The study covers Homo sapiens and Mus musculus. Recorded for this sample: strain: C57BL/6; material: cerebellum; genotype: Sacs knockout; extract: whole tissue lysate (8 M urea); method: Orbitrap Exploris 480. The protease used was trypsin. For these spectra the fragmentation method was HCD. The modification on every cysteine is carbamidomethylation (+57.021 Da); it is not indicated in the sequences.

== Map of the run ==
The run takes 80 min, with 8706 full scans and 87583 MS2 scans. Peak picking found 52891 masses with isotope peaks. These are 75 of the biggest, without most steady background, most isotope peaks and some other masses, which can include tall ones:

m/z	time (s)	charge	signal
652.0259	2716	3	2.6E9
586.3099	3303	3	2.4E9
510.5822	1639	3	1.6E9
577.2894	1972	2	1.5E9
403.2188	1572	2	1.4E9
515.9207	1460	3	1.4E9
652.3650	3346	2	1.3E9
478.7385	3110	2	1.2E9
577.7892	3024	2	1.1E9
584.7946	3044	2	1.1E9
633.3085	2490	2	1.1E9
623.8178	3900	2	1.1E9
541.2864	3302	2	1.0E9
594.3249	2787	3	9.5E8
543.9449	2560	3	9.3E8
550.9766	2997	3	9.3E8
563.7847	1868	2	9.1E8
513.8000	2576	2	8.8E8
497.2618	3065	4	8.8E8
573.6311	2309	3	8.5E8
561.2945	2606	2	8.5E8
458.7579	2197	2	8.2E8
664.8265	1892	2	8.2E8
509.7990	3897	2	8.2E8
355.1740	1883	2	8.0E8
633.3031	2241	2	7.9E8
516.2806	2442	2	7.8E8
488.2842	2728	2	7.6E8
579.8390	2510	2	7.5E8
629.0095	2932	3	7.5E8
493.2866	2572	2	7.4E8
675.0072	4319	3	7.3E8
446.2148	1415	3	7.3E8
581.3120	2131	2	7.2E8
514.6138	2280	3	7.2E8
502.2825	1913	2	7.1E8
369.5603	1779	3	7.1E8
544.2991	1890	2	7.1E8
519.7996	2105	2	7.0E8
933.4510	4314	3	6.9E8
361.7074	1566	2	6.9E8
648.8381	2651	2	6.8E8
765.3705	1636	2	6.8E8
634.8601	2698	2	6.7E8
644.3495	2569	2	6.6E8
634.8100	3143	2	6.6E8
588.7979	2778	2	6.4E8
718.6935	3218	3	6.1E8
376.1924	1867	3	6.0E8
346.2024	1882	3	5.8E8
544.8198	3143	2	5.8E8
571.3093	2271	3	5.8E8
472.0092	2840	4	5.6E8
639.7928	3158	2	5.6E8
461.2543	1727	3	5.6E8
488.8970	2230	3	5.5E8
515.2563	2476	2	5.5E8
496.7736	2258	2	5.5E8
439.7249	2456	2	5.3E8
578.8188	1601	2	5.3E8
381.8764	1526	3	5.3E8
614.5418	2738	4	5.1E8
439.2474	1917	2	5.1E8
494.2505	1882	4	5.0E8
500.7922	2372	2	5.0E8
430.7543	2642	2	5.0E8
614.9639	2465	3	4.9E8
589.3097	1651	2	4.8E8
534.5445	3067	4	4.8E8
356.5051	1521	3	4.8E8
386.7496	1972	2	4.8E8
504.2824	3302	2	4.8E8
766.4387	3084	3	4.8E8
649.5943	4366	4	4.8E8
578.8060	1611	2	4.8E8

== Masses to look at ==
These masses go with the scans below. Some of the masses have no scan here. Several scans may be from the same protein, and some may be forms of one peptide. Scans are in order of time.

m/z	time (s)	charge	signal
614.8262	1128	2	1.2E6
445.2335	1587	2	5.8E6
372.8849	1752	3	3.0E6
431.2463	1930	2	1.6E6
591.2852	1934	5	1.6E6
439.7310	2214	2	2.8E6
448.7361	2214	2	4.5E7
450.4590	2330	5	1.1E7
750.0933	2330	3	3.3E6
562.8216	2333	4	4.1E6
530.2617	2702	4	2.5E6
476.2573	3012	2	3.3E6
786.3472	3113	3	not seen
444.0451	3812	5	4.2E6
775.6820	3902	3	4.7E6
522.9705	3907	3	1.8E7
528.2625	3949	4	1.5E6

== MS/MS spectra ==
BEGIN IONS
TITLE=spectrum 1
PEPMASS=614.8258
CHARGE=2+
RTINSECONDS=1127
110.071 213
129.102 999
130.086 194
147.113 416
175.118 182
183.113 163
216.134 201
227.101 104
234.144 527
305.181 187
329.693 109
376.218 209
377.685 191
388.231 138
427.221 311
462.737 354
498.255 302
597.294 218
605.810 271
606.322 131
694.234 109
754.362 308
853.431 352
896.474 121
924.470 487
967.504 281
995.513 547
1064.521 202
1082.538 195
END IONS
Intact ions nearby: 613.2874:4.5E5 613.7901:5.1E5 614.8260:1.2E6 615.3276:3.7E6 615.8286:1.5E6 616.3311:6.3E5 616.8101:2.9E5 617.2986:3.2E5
Marked peaks: 147.113 [y1], 234.144 [y2], 305.181 [y3], 376.218 [y4], 754.362 [b6], 377.685 [b6^2], 853.431 [b7], 427.221 [b7^2], 924.470 [b8], 462.737 [b8^2], 995.513 [b9], 498.255 [b9^2], 1082.538 [b10], 129.102 [y1-H2O], 130.086 [y1-NH3], 216.134 [y2-H2O], 1064.521 [b10-H2O], 896.474 [a8], 110.071 [imm. H]
What it could be:
1. HRISMEVAASK 99%
From: 1-acyl-sn-glycerol-3-phosphate acyltransferase gamma (Agpat3, Q9D517)

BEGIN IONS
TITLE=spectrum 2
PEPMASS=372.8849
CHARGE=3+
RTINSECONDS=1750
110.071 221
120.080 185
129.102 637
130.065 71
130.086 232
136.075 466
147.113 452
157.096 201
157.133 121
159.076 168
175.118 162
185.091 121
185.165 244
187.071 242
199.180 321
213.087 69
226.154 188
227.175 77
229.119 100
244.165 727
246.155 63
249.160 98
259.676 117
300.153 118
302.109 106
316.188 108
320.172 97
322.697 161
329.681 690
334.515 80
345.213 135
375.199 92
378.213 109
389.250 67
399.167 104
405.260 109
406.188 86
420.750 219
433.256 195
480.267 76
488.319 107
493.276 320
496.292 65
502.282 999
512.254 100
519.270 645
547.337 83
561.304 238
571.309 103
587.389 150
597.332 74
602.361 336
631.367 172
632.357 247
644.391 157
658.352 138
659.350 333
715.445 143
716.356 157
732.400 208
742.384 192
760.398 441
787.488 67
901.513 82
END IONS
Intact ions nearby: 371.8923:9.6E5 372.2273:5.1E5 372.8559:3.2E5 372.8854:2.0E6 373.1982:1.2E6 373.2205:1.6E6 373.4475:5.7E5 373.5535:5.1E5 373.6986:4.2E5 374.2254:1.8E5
Marked peaks: 147.113 [y1], 244.165 [y2], 345.213 [y3], 571.309 [y5], 420.750 [y7^2], 502.282 [y8^2], 433.256 [b3], 129.102 [y1-H2O], 130.086 [y1-NH3], 226.154 [y2-H2O], 229.119 [y4-NH3^2], 493.276 [y8-H2O^2], 249.160 [a2], 405.260 [a3], 136.075 [imm. Y]
What it could be:
1. LYRLPETPK 99%
From: Glycylpeptide N-tetradecanoyltransferase 1 (Nmt1, O70310)

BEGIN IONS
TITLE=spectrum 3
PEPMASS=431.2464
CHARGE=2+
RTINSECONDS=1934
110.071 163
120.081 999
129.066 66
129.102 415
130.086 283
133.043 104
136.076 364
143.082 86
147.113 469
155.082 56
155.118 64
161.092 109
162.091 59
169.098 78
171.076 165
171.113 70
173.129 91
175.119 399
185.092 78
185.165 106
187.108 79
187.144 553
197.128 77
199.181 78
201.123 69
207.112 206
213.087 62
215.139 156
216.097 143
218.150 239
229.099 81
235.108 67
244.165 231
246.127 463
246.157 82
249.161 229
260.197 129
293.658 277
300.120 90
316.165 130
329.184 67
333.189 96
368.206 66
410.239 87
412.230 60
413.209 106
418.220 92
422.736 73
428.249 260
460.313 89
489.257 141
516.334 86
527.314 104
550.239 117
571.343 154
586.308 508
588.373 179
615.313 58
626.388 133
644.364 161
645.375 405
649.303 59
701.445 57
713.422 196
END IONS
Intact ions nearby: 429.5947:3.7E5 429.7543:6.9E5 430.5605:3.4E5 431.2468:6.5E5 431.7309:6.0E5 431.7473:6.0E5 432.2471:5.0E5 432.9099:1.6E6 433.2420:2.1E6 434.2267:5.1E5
Marked peaks: 147.113 [y1], 260.197 [y2], 460.313 [y4], 588.373 [y5], 129.102 [y1-H2O], 130.086 [y1-NH3], 571.343 [y5-NH3], 133.043 [a1], 246.127 [a2], 422.736 [prec-NH3^2]
What it could be:
1. CIQSILK 85%
From: Nuclear pore complex protein Nup88 (Nup88, Q8CEC0)

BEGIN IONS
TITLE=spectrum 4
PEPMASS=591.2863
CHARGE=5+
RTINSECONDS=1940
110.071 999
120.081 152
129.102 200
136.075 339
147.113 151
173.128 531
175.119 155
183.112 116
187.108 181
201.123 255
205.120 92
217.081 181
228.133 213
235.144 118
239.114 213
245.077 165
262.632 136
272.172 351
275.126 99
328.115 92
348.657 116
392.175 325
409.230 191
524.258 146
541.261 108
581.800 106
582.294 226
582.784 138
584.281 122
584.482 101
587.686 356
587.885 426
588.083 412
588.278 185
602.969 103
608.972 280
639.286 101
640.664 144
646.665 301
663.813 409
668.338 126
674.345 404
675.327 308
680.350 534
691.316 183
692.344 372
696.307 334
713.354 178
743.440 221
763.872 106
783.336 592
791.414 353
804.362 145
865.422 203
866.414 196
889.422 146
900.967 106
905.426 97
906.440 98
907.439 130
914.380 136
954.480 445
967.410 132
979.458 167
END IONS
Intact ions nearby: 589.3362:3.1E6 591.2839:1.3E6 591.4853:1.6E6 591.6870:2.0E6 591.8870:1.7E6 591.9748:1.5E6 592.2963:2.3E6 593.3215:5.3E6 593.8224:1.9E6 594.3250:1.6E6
Marked peaks: 175.119 [y1], 272.172 [y2], 409.230 [y3], 205.120 [y3^2], 524.258 [y4], 262.632 [y4^2], 639.286 [y5], 696.307 [y6], 348.657 [y6^2], 783.336 [y7], 392.175 [y7^2], 914.380 [y8], 239.114 [b2], 608.972 [b16^3], 646.665 [b17^3], 680.350 [b18^3], 587.686 [prec-H2O^5], 587.885 [prec-NH3^5], 173.128 [int(TV-CO)], 183.112 [int(TV-H2O)], 201.123 [int(TV)], 110.071 [imm. H], 120.081 [imm. F], 588.083 [prec-NH3^5 M+1], 588.278 [prec-NH3^5 M+2]
What it could be:
1. HTVDQTRPGAFERETVITMSGDDHPR 90%
From: Prolow-density lipoprotein receptor-related protein 1 (Lrp1, Q91ZX7)

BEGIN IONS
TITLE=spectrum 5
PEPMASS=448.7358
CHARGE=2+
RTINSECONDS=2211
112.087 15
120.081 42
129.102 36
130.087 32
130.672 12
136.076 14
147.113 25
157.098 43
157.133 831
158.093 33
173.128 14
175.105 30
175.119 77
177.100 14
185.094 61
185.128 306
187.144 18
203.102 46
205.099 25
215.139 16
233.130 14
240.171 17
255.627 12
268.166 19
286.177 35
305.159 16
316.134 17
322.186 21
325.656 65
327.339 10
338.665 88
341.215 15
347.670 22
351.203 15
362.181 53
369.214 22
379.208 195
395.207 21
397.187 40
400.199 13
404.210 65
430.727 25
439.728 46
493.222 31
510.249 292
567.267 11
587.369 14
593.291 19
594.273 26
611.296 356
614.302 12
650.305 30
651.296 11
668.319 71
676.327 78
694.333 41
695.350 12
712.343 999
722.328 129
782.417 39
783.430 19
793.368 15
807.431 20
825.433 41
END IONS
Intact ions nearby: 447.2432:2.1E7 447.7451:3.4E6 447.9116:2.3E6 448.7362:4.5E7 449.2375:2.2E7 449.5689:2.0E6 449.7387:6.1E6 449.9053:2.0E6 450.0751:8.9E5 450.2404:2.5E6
Marked peaks: 175.119 [y1], 322.186 [y2], 379.208 [y3], 510.249 [y4], 255.627 [y4^2], 611.296 [y5], 712.343 [y6], 825.433 [y7], 185.128 [b2], 286.177 [b3], 158.093 [y1-NH3], 305.159 [y2-NH3], 362.181 [y3-NH3], 493.222 [y4-NH3], 593.291 [y5-H2O], 594.273 [y5-NH3], 694.333 [y6-H2O], 347.670 [y6-H2O^2], 404.210 [y7-H2O^2], 268.166 [b3-H2O], 369.214 [b4-H2O], 157.133 [a2], 439.728 [prec-H2O^2], 185.094 [int(TT-H2O)], 187.144 [int(LT-CO)], 203.102 [int(TT)], 215.139 [int(LT)], 112.087 [imm. R-NH3], 120.081 [imm. F]
What it could be:
1. ALTTMGFR 99%
From: Sorcin (Sri, Q6P069)

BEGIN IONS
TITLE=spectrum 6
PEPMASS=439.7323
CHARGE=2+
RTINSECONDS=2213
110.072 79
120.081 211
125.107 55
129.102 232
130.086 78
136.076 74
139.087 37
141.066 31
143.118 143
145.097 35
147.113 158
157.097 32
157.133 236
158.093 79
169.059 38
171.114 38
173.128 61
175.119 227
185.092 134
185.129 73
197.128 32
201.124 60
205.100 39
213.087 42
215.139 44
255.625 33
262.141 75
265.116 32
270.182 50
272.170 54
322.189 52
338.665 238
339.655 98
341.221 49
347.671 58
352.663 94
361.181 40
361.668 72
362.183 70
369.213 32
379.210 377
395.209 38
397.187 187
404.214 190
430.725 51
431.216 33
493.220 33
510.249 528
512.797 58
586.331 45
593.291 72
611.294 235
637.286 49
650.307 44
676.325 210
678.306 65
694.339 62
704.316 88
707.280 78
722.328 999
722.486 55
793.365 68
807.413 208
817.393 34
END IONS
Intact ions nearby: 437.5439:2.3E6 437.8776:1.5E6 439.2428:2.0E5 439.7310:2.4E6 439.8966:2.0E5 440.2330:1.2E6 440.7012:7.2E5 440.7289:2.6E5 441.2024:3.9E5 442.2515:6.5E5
Compared with scan 5, this peptide measures about 18.01 Da lighter. Shared peaks include scan 5's b2, y1, y2, y3, y4, y4^2 and y5. Moved by the same mass: that scan's y6 to 694.339, y7 to 807.413.
Marked peaks: 175.119 [y1], 322.189 [y2], 379.210 [y3], 510.249 [y4], 255.625 [y4^2], 611.294 [y5], 694.339 [y6], 347.671 [y6^2], 807.413 [y7], 404.214 [y7^2], 185.129 [b2], 369.213 [b4], 158.093 [y1-NH3], 362.183 [y3-NH3], 493.220 [y4-NH3], 593.291 [y5-H2O], 676.325 [y6-H2O], 338.665 [y6-H2O^2], 395.209 [y7-H2O^2], 157.133 [a2], 341.221 [a4], 430.725 [prec-H2O^2], 431.216 [prec-NH3^2], 157.097 [int(T(-h2o)T-CO)], 185.092 [int(T(-h2o)T)], 197.128 [int(LT(-h2o))], 120.081 [imm. F]
What it could be:
1. ALT(-h2o)TMGFR 80%
2. ALTT(-h2o)MGFR 10%
From: Sorcin (Sri, Q6P069)

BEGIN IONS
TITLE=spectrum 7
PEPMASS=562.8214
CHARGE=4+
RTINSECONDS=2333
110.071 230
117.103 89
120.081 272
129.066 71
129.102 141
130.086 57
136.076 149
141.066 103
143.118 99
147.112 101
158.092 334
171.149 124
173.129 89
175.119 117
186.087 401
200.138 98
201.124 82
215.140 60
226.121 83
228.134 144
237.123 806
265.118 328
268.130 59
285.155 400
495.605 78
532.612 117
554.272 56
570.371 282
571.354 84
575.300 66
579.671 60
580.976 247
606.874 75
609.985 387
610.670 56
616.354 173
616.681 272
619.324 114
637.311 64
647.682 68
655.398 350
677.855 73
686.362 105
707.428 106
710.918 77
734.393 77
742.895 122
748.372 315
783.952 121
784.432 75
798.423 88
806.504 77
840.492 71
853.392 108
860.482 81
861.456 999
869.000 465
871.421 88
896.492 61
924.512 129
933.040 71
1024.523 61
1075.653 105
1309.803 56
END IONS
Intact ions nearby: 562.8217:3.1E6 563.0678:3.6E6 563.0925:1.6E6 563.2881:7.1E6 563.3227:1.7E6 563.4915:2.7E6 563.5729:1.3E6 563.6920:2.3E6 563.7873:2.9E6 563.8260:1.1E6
Marked peaks: 147.112 [y1], 570.371 [y5], 707.428 [y6], 806.504 [y7], 1075.653 [y10], 606.874 [y11^2], 1309.803 [y12], 655.398 [y12^2], 783.952 [y14^2], 840.492 [y15^2], 869.000 [y16^2], 579.671 [y16^3], 933.040 [y17^2], 186.087 [b2], 285.155 [b3], 129.102 [y1-H2O], 130.086 [y1-NH3], 710.918 [y13-NH3^2], 860.482 [y16-NH3^2], 924.512 [y17-NH3^2], 268.130 [b3-NH3], 158.092 [a2], 110.071 [imm. H]
What it could be:
1. NAVVQGLEQPHGLVVHPLRGK 99%
From: Prolow-density lipoprotein receptor-related protein 1 (Lrp1, Q91ZX7)

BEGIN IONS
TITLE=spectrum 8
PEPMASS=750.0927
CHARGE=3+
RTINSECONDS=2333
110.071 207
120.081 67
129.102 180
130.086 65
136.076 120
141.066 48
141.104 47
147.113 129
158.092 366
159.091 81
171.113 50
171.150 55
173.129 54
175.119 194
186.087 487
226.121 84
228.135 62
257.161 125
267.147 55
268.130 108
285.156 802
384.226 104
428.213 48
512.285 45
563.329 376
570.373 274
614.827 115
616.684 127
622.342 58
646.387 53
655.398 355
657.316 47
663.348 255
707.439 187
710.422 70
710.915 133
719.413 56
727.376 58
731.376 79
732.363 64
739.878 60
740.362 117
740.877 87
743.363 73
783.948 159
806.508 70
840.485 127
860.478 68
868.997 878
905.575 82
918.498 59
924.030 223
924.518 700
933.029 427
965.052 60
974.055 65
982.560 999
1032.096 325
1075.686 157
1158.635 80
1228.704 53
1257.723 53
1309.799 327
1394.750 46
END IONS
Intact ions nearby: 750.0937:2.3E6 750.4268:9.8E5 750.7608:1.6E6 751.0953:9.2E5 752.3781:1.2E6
Same neutral mass as scan 7, at another charge and at about the same time. Recurring here: scan 7's y6, y7, y12, y12^2, y14^2, y15^2, y16^2 and y17^2.
Marked peaks: 147.113 [y1], 570.373 [y5], 707.439 [y6], 806.508 [y7], 905.575 [y8], 1075.686 [y10], 1309.799 [y12], 655.398 [y12^2], 719.413 [y13^2], 783.948 [y14^2], 840.485 [y15^2], 868.997 [y16^2], 933.029 [y17^2], 982.560 [y18^2], 1032.096 [y19^2], 186.087 [b2], 285.156 [b3], 384.226 [b4], 512.285 [b5], 129.102 [y1-H2O], 130.086 [y1-NH3], 710.915 [y13-NH3^2], 860.478 [y16-NH3^2], 924.030 [y17-H2O^2], 924.518 [y17-NH3^2], 974.055 [y18-NH3^2], 267.147 [b3-H2O], 268.130 [b3-NH3], 663.348 [b13-H2O^2], 158.092 [a2], 257.161 [a3], 171.113 [int(AV)], 226.121 [int(QP)], 228.135 [int(VQ)], 428.213 [int(QGLE)], 110.071 [imm. H]
What it could be:
1. NAVVQGLEQPHGLVVHPLRGK 99%
From: Prolow-density lipoprotein receptor-related protein 1 (Lrp1, Q91ZX7)

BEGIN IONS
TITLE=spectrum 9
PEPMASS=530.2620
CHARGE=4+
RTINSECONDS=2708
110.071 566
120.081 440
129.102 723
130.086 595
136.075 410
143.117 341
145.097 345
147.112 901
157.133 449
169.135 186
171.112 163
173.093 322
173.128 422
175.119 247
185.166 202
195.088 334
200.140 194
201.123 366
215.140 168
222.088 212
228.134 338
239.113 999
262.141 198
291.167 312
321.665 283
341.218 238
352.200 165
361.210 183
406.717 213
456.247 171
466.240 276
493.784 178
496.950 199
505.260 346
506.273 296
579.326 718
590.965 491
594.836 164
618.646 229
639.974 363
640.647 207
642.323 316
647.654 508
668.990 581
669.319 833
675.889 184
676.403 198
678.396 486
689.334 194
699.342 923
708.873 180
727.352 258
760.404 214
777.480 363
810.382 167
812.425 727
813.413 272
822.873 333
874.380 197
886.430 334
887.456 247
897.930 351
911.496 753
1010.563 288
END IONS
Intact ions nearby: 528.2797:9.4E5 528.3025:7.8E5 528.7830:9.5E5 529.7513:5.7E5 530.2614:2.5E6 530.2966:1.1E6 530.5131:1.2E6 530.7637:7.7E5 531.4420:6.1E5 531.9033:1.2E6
Marked peaks: 147.112 [y1], 262.141 [y2], 361.210 [y3], 760.404 [y7], 493.784 [y9^2], 590.965 [y15^3], 639.974 [y16^3], 668.990 [y17^3], 201.123 [b2], 129.102 [y1-H2O], 130.086 [y1-NH3], 699.342 [b12-H2O^2], 173.128 [a2], 669.319 [y17^3 M+1]
What it could be:
1. LSM(ox)WDRPDDLIGRADVDK 90%
From: Transcription elongation regulator 1 (Tcerg1, Q8CGF7)

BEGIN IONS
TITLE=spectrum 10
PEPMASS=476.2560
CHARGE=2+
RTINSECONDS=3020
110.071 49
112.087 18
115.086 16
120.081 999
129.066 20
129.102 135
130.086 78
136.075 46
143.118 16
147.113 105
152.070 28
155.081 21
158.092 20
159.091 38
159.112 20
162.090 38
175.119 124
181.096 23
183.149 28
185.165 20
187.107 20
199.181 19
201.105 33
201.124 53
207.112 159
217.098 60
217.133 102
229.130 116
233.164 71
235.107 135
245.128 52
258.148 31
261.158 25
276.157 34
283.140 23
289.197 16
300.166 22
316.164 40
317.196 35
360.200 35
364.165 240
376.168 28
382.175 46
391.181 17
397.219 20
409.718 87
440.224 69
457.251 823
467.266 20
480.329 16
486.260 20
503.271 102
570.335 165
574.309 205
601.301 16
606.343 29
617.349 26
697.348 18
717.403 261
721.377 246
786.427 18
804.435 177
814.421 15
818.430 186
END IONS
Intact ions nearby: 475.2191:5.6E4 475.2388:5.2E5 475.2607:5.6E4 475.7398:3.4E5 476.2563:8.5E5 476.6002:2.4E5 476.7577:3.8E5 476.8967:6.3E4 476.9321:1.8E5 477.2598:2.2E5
Marked peaks: 175.119 [y1], 360.200 [y4], 457.251 [y5], 229.130 [y5^2], 570.335 [y6], 717.403 [y7], 804.435 [y8], 235.107 [b2], 382.175 [b3], 158.092 [y1-NH3], 440.224 [y5-NH3], 786.427 [y8-H2O], 217.098 [b2-H2O], 364.165 [b3-H2O], 207.112 [a2], 129.066 [int(GA)], 155.081 [int(PG)], 233.164 [int(FL-CO)], 261.158 [int(FL)], 283.140 [int(PGGA)], 112.087 [imm. R-NH3], 120.081 [imm. F]
What it could be:
1. FSFLPGGAR 99%
From: FAD-linked sulfhydryl oxidase ALR (Gfer, P56213)

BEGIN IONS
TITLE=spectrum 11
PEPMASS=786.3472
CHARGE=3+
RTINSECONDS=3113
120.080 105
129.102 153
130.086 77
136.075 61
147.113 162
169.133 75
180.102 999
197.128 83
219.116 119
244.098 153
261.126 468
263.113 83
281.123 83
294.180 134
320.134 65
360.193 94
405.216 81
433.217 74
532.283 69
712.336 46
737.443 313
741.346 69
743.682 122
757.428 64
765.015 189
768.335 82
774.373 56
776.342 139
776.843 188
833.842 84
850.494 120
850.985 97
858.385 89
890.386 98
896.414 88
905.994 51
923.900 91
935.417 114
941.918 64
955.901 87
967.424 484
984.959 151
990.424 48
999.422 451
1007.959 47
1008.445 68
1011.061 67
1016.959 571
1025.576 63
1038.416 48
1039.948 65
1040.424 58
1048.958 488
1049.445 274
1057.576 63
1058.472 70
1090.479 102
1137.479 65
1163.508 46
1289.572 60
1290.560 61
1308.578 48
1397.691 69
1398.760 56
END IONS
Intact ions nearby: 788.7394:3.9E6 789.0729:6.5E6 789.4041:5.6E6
Marked peaks: 147.113 [y1], 294.180 [y2], 741.346 [y6], 776.342 [y13^2], 833.842 [y14^2], 890.386 [y15^2], 955.901 [y16^2], 999.422 [y17^2], 1048.958 [y18^2], 261.126 [b2], 360.193 [b3], 129.102 [y1-H2O], 130.086 [y1-NH3], 405.216 [y3-H2O], 990.424 [y17-H2O^2], 1039.948 [y18-H2O^2], 1040.424 [y18-NH3^2], 197.128 [b2-CH4SO], 765.015 [prec-CH4SO^3], 120.080 [imm. F], 776.843 [y13^2 M+1]
What it could be:
1. LM(ox)VSMLDRDMSGTM(diox)GFNEFK 25%
2. LM(ox)VSMLDRDM(diox)SGTMGFNEFK 15%
From: Sorcin (Sri, Q6P069), if the peptide is right

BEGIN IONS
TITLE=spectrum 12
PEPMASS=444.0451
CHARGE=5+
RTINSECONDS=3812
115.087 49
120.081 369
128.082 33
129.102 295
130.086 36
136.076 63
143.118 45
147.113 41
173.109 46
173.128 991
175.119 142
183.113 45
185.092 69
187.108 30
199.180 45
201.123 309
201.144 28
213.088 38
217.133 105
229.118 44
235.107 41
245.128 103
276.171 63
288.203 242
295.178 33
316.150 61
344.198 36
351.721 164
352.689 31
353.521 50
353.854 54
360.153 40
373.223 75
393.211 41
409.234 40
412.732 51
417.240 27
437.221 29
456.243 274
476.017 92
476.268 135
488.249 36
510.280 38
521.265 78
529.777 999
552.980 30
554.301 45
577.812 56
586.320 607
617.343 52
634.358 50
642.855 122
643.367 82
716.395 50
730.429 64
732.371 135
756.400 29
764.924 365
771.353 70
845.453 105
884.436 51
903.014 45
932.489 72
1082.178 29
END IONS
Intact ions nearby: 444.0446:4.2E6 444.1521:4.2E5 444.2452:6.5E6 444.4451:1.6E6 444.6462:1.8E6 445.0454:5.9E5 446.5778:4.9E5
Marked peaks: 175.119 [y1], 288.203 [y2], 417.240 [y3], 554.301 [y4], 412.732 [y6^2], 456.243 [y7^2], 529.777 [y8^2], 353.521 [y8^3], 586.320 [y9^2], 642.855 [y10^2], 716.395 [y11^2], 764.924 [y12^2], 510.280 [y12^3], 552.980 [y13^3], 634.358 [y15^3], 201.123 [b2], 316.150 [b3], 393.211 [b7^2], 932.489 [b8], 521.265 [y8-NH3^2], 577.812 [y9-NH3^2], 756.400 [y12-NH3^2], 183.113 [b2-H2O], 173.128 [a2], 185.092 [int(DP-CO)], 213.088 [int(DP)], 217.133 [int(PF-CO)], 229.118 [int(LD)], 235.107 [int(FS)], 245.128 [int(PF)], 276.171 [int(FK)], 360.153 [int(DPF)], 373.223 [int(PFK)], 488.249 [int(DPFK)], 617.343 [int(PFKPF)], 730.429 [int(PFKPFI)], 120.081 [imm. F], 353.854 [y8^3 M+1]
What it could be:
1. SLDPFKPFIIFSNRHEIR 99%
From: Prolow-density lipoprotein receptor-related protein 1 (Lrp1, Q91ZX7)

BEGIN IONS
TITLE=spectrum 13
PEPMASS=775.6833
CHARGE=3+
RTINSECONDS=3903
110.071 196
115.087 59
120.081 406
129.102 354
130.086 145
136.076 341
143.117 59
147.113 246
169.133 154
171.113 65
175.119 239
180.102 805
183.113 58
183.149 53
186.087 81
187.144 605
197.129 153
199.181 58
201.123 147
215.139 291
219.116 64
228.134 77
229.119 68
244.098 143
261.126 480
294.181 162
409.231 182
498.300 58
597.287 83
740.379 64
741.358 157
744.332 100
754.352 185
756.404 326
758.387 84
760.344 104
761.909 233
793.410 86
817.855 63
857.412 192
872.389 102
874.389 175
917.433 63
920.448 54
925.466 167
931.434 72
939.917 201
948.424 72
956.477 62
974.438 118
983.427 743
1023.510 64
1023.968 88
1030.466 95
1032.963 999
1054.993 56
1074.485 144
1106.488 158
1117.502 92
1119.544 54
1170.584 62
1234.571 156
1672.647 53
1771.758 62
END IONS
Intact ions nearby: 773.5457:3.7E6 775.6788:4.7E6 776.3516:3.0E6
Marked peaks: 147.113 [y1], 294.181 [y2], 741.358 [y6], 872.389 [y7], 1030.466 [y9], 1117.502 [y10], 760.344 [y13^2], 817.855 [y14^2], 874.389 [y15^2], 939.917 [y16^2], 983.427 [y17^2], 1032.963 [y18^2], 1106.488 [y19^2], 261.126 [b2], 129.102 [y1-H2O], 130.086 [y1-NH3], 974.438 [y17-H2O^2], 1023.968 [y18-H2O^2], 1074.485 [y19-CH4SO^2], 197.129 [b2-CH4SO], 1771.758 [b16-NH3], 754.352 [prec-CH4SO^3], 201.123 [int(LD-CO)], 229.119 [int(LD)], 120.081 [imm. F]
What it could be:
1. LM(ox)VSMLDRDMSGTMGFNEFK 99%
From: Sorcin (Sri, Q6P069)

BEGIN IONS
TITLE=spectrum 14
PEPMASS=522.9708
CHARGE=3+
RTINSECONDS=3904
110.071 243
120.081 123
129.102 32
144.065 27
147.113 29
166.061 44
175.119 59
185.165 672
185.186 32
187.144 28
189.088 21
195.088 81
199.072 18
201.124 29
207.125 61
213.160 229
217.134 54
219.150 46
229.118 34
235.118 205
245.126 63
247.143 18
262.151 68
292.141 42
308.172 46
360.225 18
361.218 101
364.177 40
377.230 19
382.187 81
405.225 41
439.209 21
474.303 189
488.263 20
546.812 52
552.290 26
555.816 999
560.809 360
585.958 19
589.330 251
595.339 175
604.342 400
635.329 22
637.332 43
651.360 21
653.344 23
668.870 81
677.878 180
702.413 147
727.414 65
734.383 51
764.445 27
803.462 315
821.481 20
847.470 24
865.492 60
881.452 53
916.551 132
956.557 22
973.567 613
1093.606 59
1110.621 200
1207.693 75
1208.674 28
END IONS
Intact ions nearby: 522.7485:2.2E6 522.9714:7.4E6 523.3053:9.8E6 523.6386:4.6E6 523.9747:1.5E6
Marked peaks: 175.119 [y1], 262.151 [y2], 361.218 [y3], 474.303 [y4], 589.330 [y5], 702.413 [y6], 803.462 [y7], 916.551 [y8], 973.567 [y9], 1110.621 [y10], 555.816 [y10^2], 604.342 [y11^2], 677.878 [y12^2], 727.414 [y13^2], 213.160 [b2], 360.225 [b3], 651.360 [b6], 764.445 [b7], 865.492 [b8], 1093.606 [b10], 245.126 [y2-NH3], 546.812 [y10-H2O^2], 595.339 [y11-H2O^2], 668.870 [y12-H2O^2], 185.165 [a2], 195.088 [int(HG)], 201.124 [int(LD-CO)], 207.125 [int(PH-CO)], 219.150 [int(VF-CO)], 229.118 [int(LD)], 235.118 [int(PH)], 247.143 [int(VF)], 292.141 [int(PHG)], 308.172 [int(HGI)], 382.187 [int(FPH)], 405.225 [int(PHGI)], 439.209 [int(FPHG)], 110.071 [imm. H], 120.081 [imm. F]
What it could be:
1. IVFPHGITLDLVSR 99%
From: Prolow-density lipoprotein receptor-related protein 1 (Lrp1, Q91ZX7)

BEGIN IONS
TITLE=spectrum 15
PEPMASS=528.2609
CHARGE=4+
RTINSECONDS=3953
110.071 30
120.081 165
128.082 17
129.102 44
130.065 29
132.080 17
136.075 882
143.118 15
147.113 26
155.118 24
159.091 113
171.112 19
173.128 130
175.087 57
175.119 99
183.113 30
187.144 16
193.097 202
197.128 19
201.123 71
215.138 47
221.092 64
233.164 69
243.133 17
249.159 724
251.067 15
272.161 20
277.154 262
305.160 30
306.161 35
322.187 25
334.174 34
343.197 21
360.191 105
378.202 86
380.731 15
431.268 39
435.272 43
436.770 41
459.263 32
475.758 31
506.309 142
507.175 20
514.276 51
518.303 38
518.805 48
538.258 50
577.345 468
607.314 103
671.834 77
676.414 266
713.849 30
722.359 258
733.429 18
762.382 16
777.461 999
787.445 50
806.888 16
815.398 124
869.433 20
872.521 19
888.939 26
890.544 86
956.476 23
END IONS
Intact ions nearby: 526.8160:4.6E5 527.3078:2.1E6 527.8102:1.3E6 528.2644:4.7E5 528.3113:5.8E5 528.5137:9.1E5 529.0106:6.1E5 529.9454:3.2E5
Marked peaks: 175.119 [y1], 514.276 [y8^2], 607.314 [y9^2], 671.834 [y10^2], 722.359 [y11^2], 815.398 [y12^2], 888.939 [y13^2], 221.092 [b2], 334.174 [b3], 713.849 [y11-NH3^2], 806.888 [y12-NH3^2], 193.097 [a2], 110.071 [imm. H], 120.081 [imm. F], 136.075 [imm. Y], 159.091 [imm. W]
What it could be:
1. GYLFWTEWGHYPRIER 99%
From: Prolow-density lipoprotein receptor-related protein 1 (Lrp1, Q91ZX7)
Probable co-eluting peptide: YLTVAAIFR/2 at m/z 527.31, with 277.154 [b2], 322.187 [y2], 378.202 [b3], 435.272 [y3], 506.309 [y4], 577.345 [y5], 676.414 [y6], 777.461 [y7], 890.544 [y8]

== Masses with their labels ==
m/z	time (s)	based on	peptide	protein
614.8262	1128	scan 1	HRISMEVAASK	Agpat3
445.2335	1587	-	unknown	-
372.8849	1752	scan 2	LYRLPETPK	Nmt1
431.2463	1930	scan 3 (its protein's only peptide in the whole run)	CIQSILK	Nup88 (rests on one peptide)
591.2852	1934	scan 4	HTVDQTRPGAFERETVITMSGDDHPR	Lrp1
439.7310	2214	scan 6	ALT(-h2o)TMGFR (site uncertain)	Sri
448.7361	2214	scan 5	ALTTMGFR	Sri
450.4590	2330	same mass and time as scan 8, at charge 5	NAVVQGLEQPHGLVVHPLRGK	Lrp1
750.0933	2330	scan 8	NAVVQGLEQPHGLVVHPLRGK	Lrp1
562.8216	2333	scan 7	NAVVQGLEQPHGLVVHPLRGK	Lrp1
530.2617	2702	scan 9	LSM(ox)WDRPDDLIGRADVDK	Tcerg1
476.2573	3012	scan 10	FSFLPGGAR	Gfer
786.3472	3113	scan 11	LM(ox)VSMLDRDMSGTM(diox)GFNEFK (only a guess)	Sri, if the peptide is right
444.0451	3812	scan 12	SLDPFKPFIIFSNRHEIR	Lrp1
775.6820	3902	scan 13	LM(ox)VSMLDRDMSGTMGFNEFK	Sri
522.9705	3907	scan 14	IVFPHGITLDLVSR	Lrp1
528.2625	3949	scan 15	GYLFWTEWGHYPRIER	Lrp1

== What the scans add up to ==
- Scans 4, 7, 8, 12, 14 and 15: 5 peptides of Prolow-density lipoprotein receptor-related protein 1 (Lrp1, Q91ZX7). These scans cover residues 367-380, 1264-1281, 1696-1716, 2021-2036 and 2311-2336 of its 4545 residues.
- Scans 5, 6 and 13: 2 peptides of Sorcin (Sri, Q6P069). These scans cover residues 77-96 and 128-135 of its 198 residues. Scan 11 may belong here too.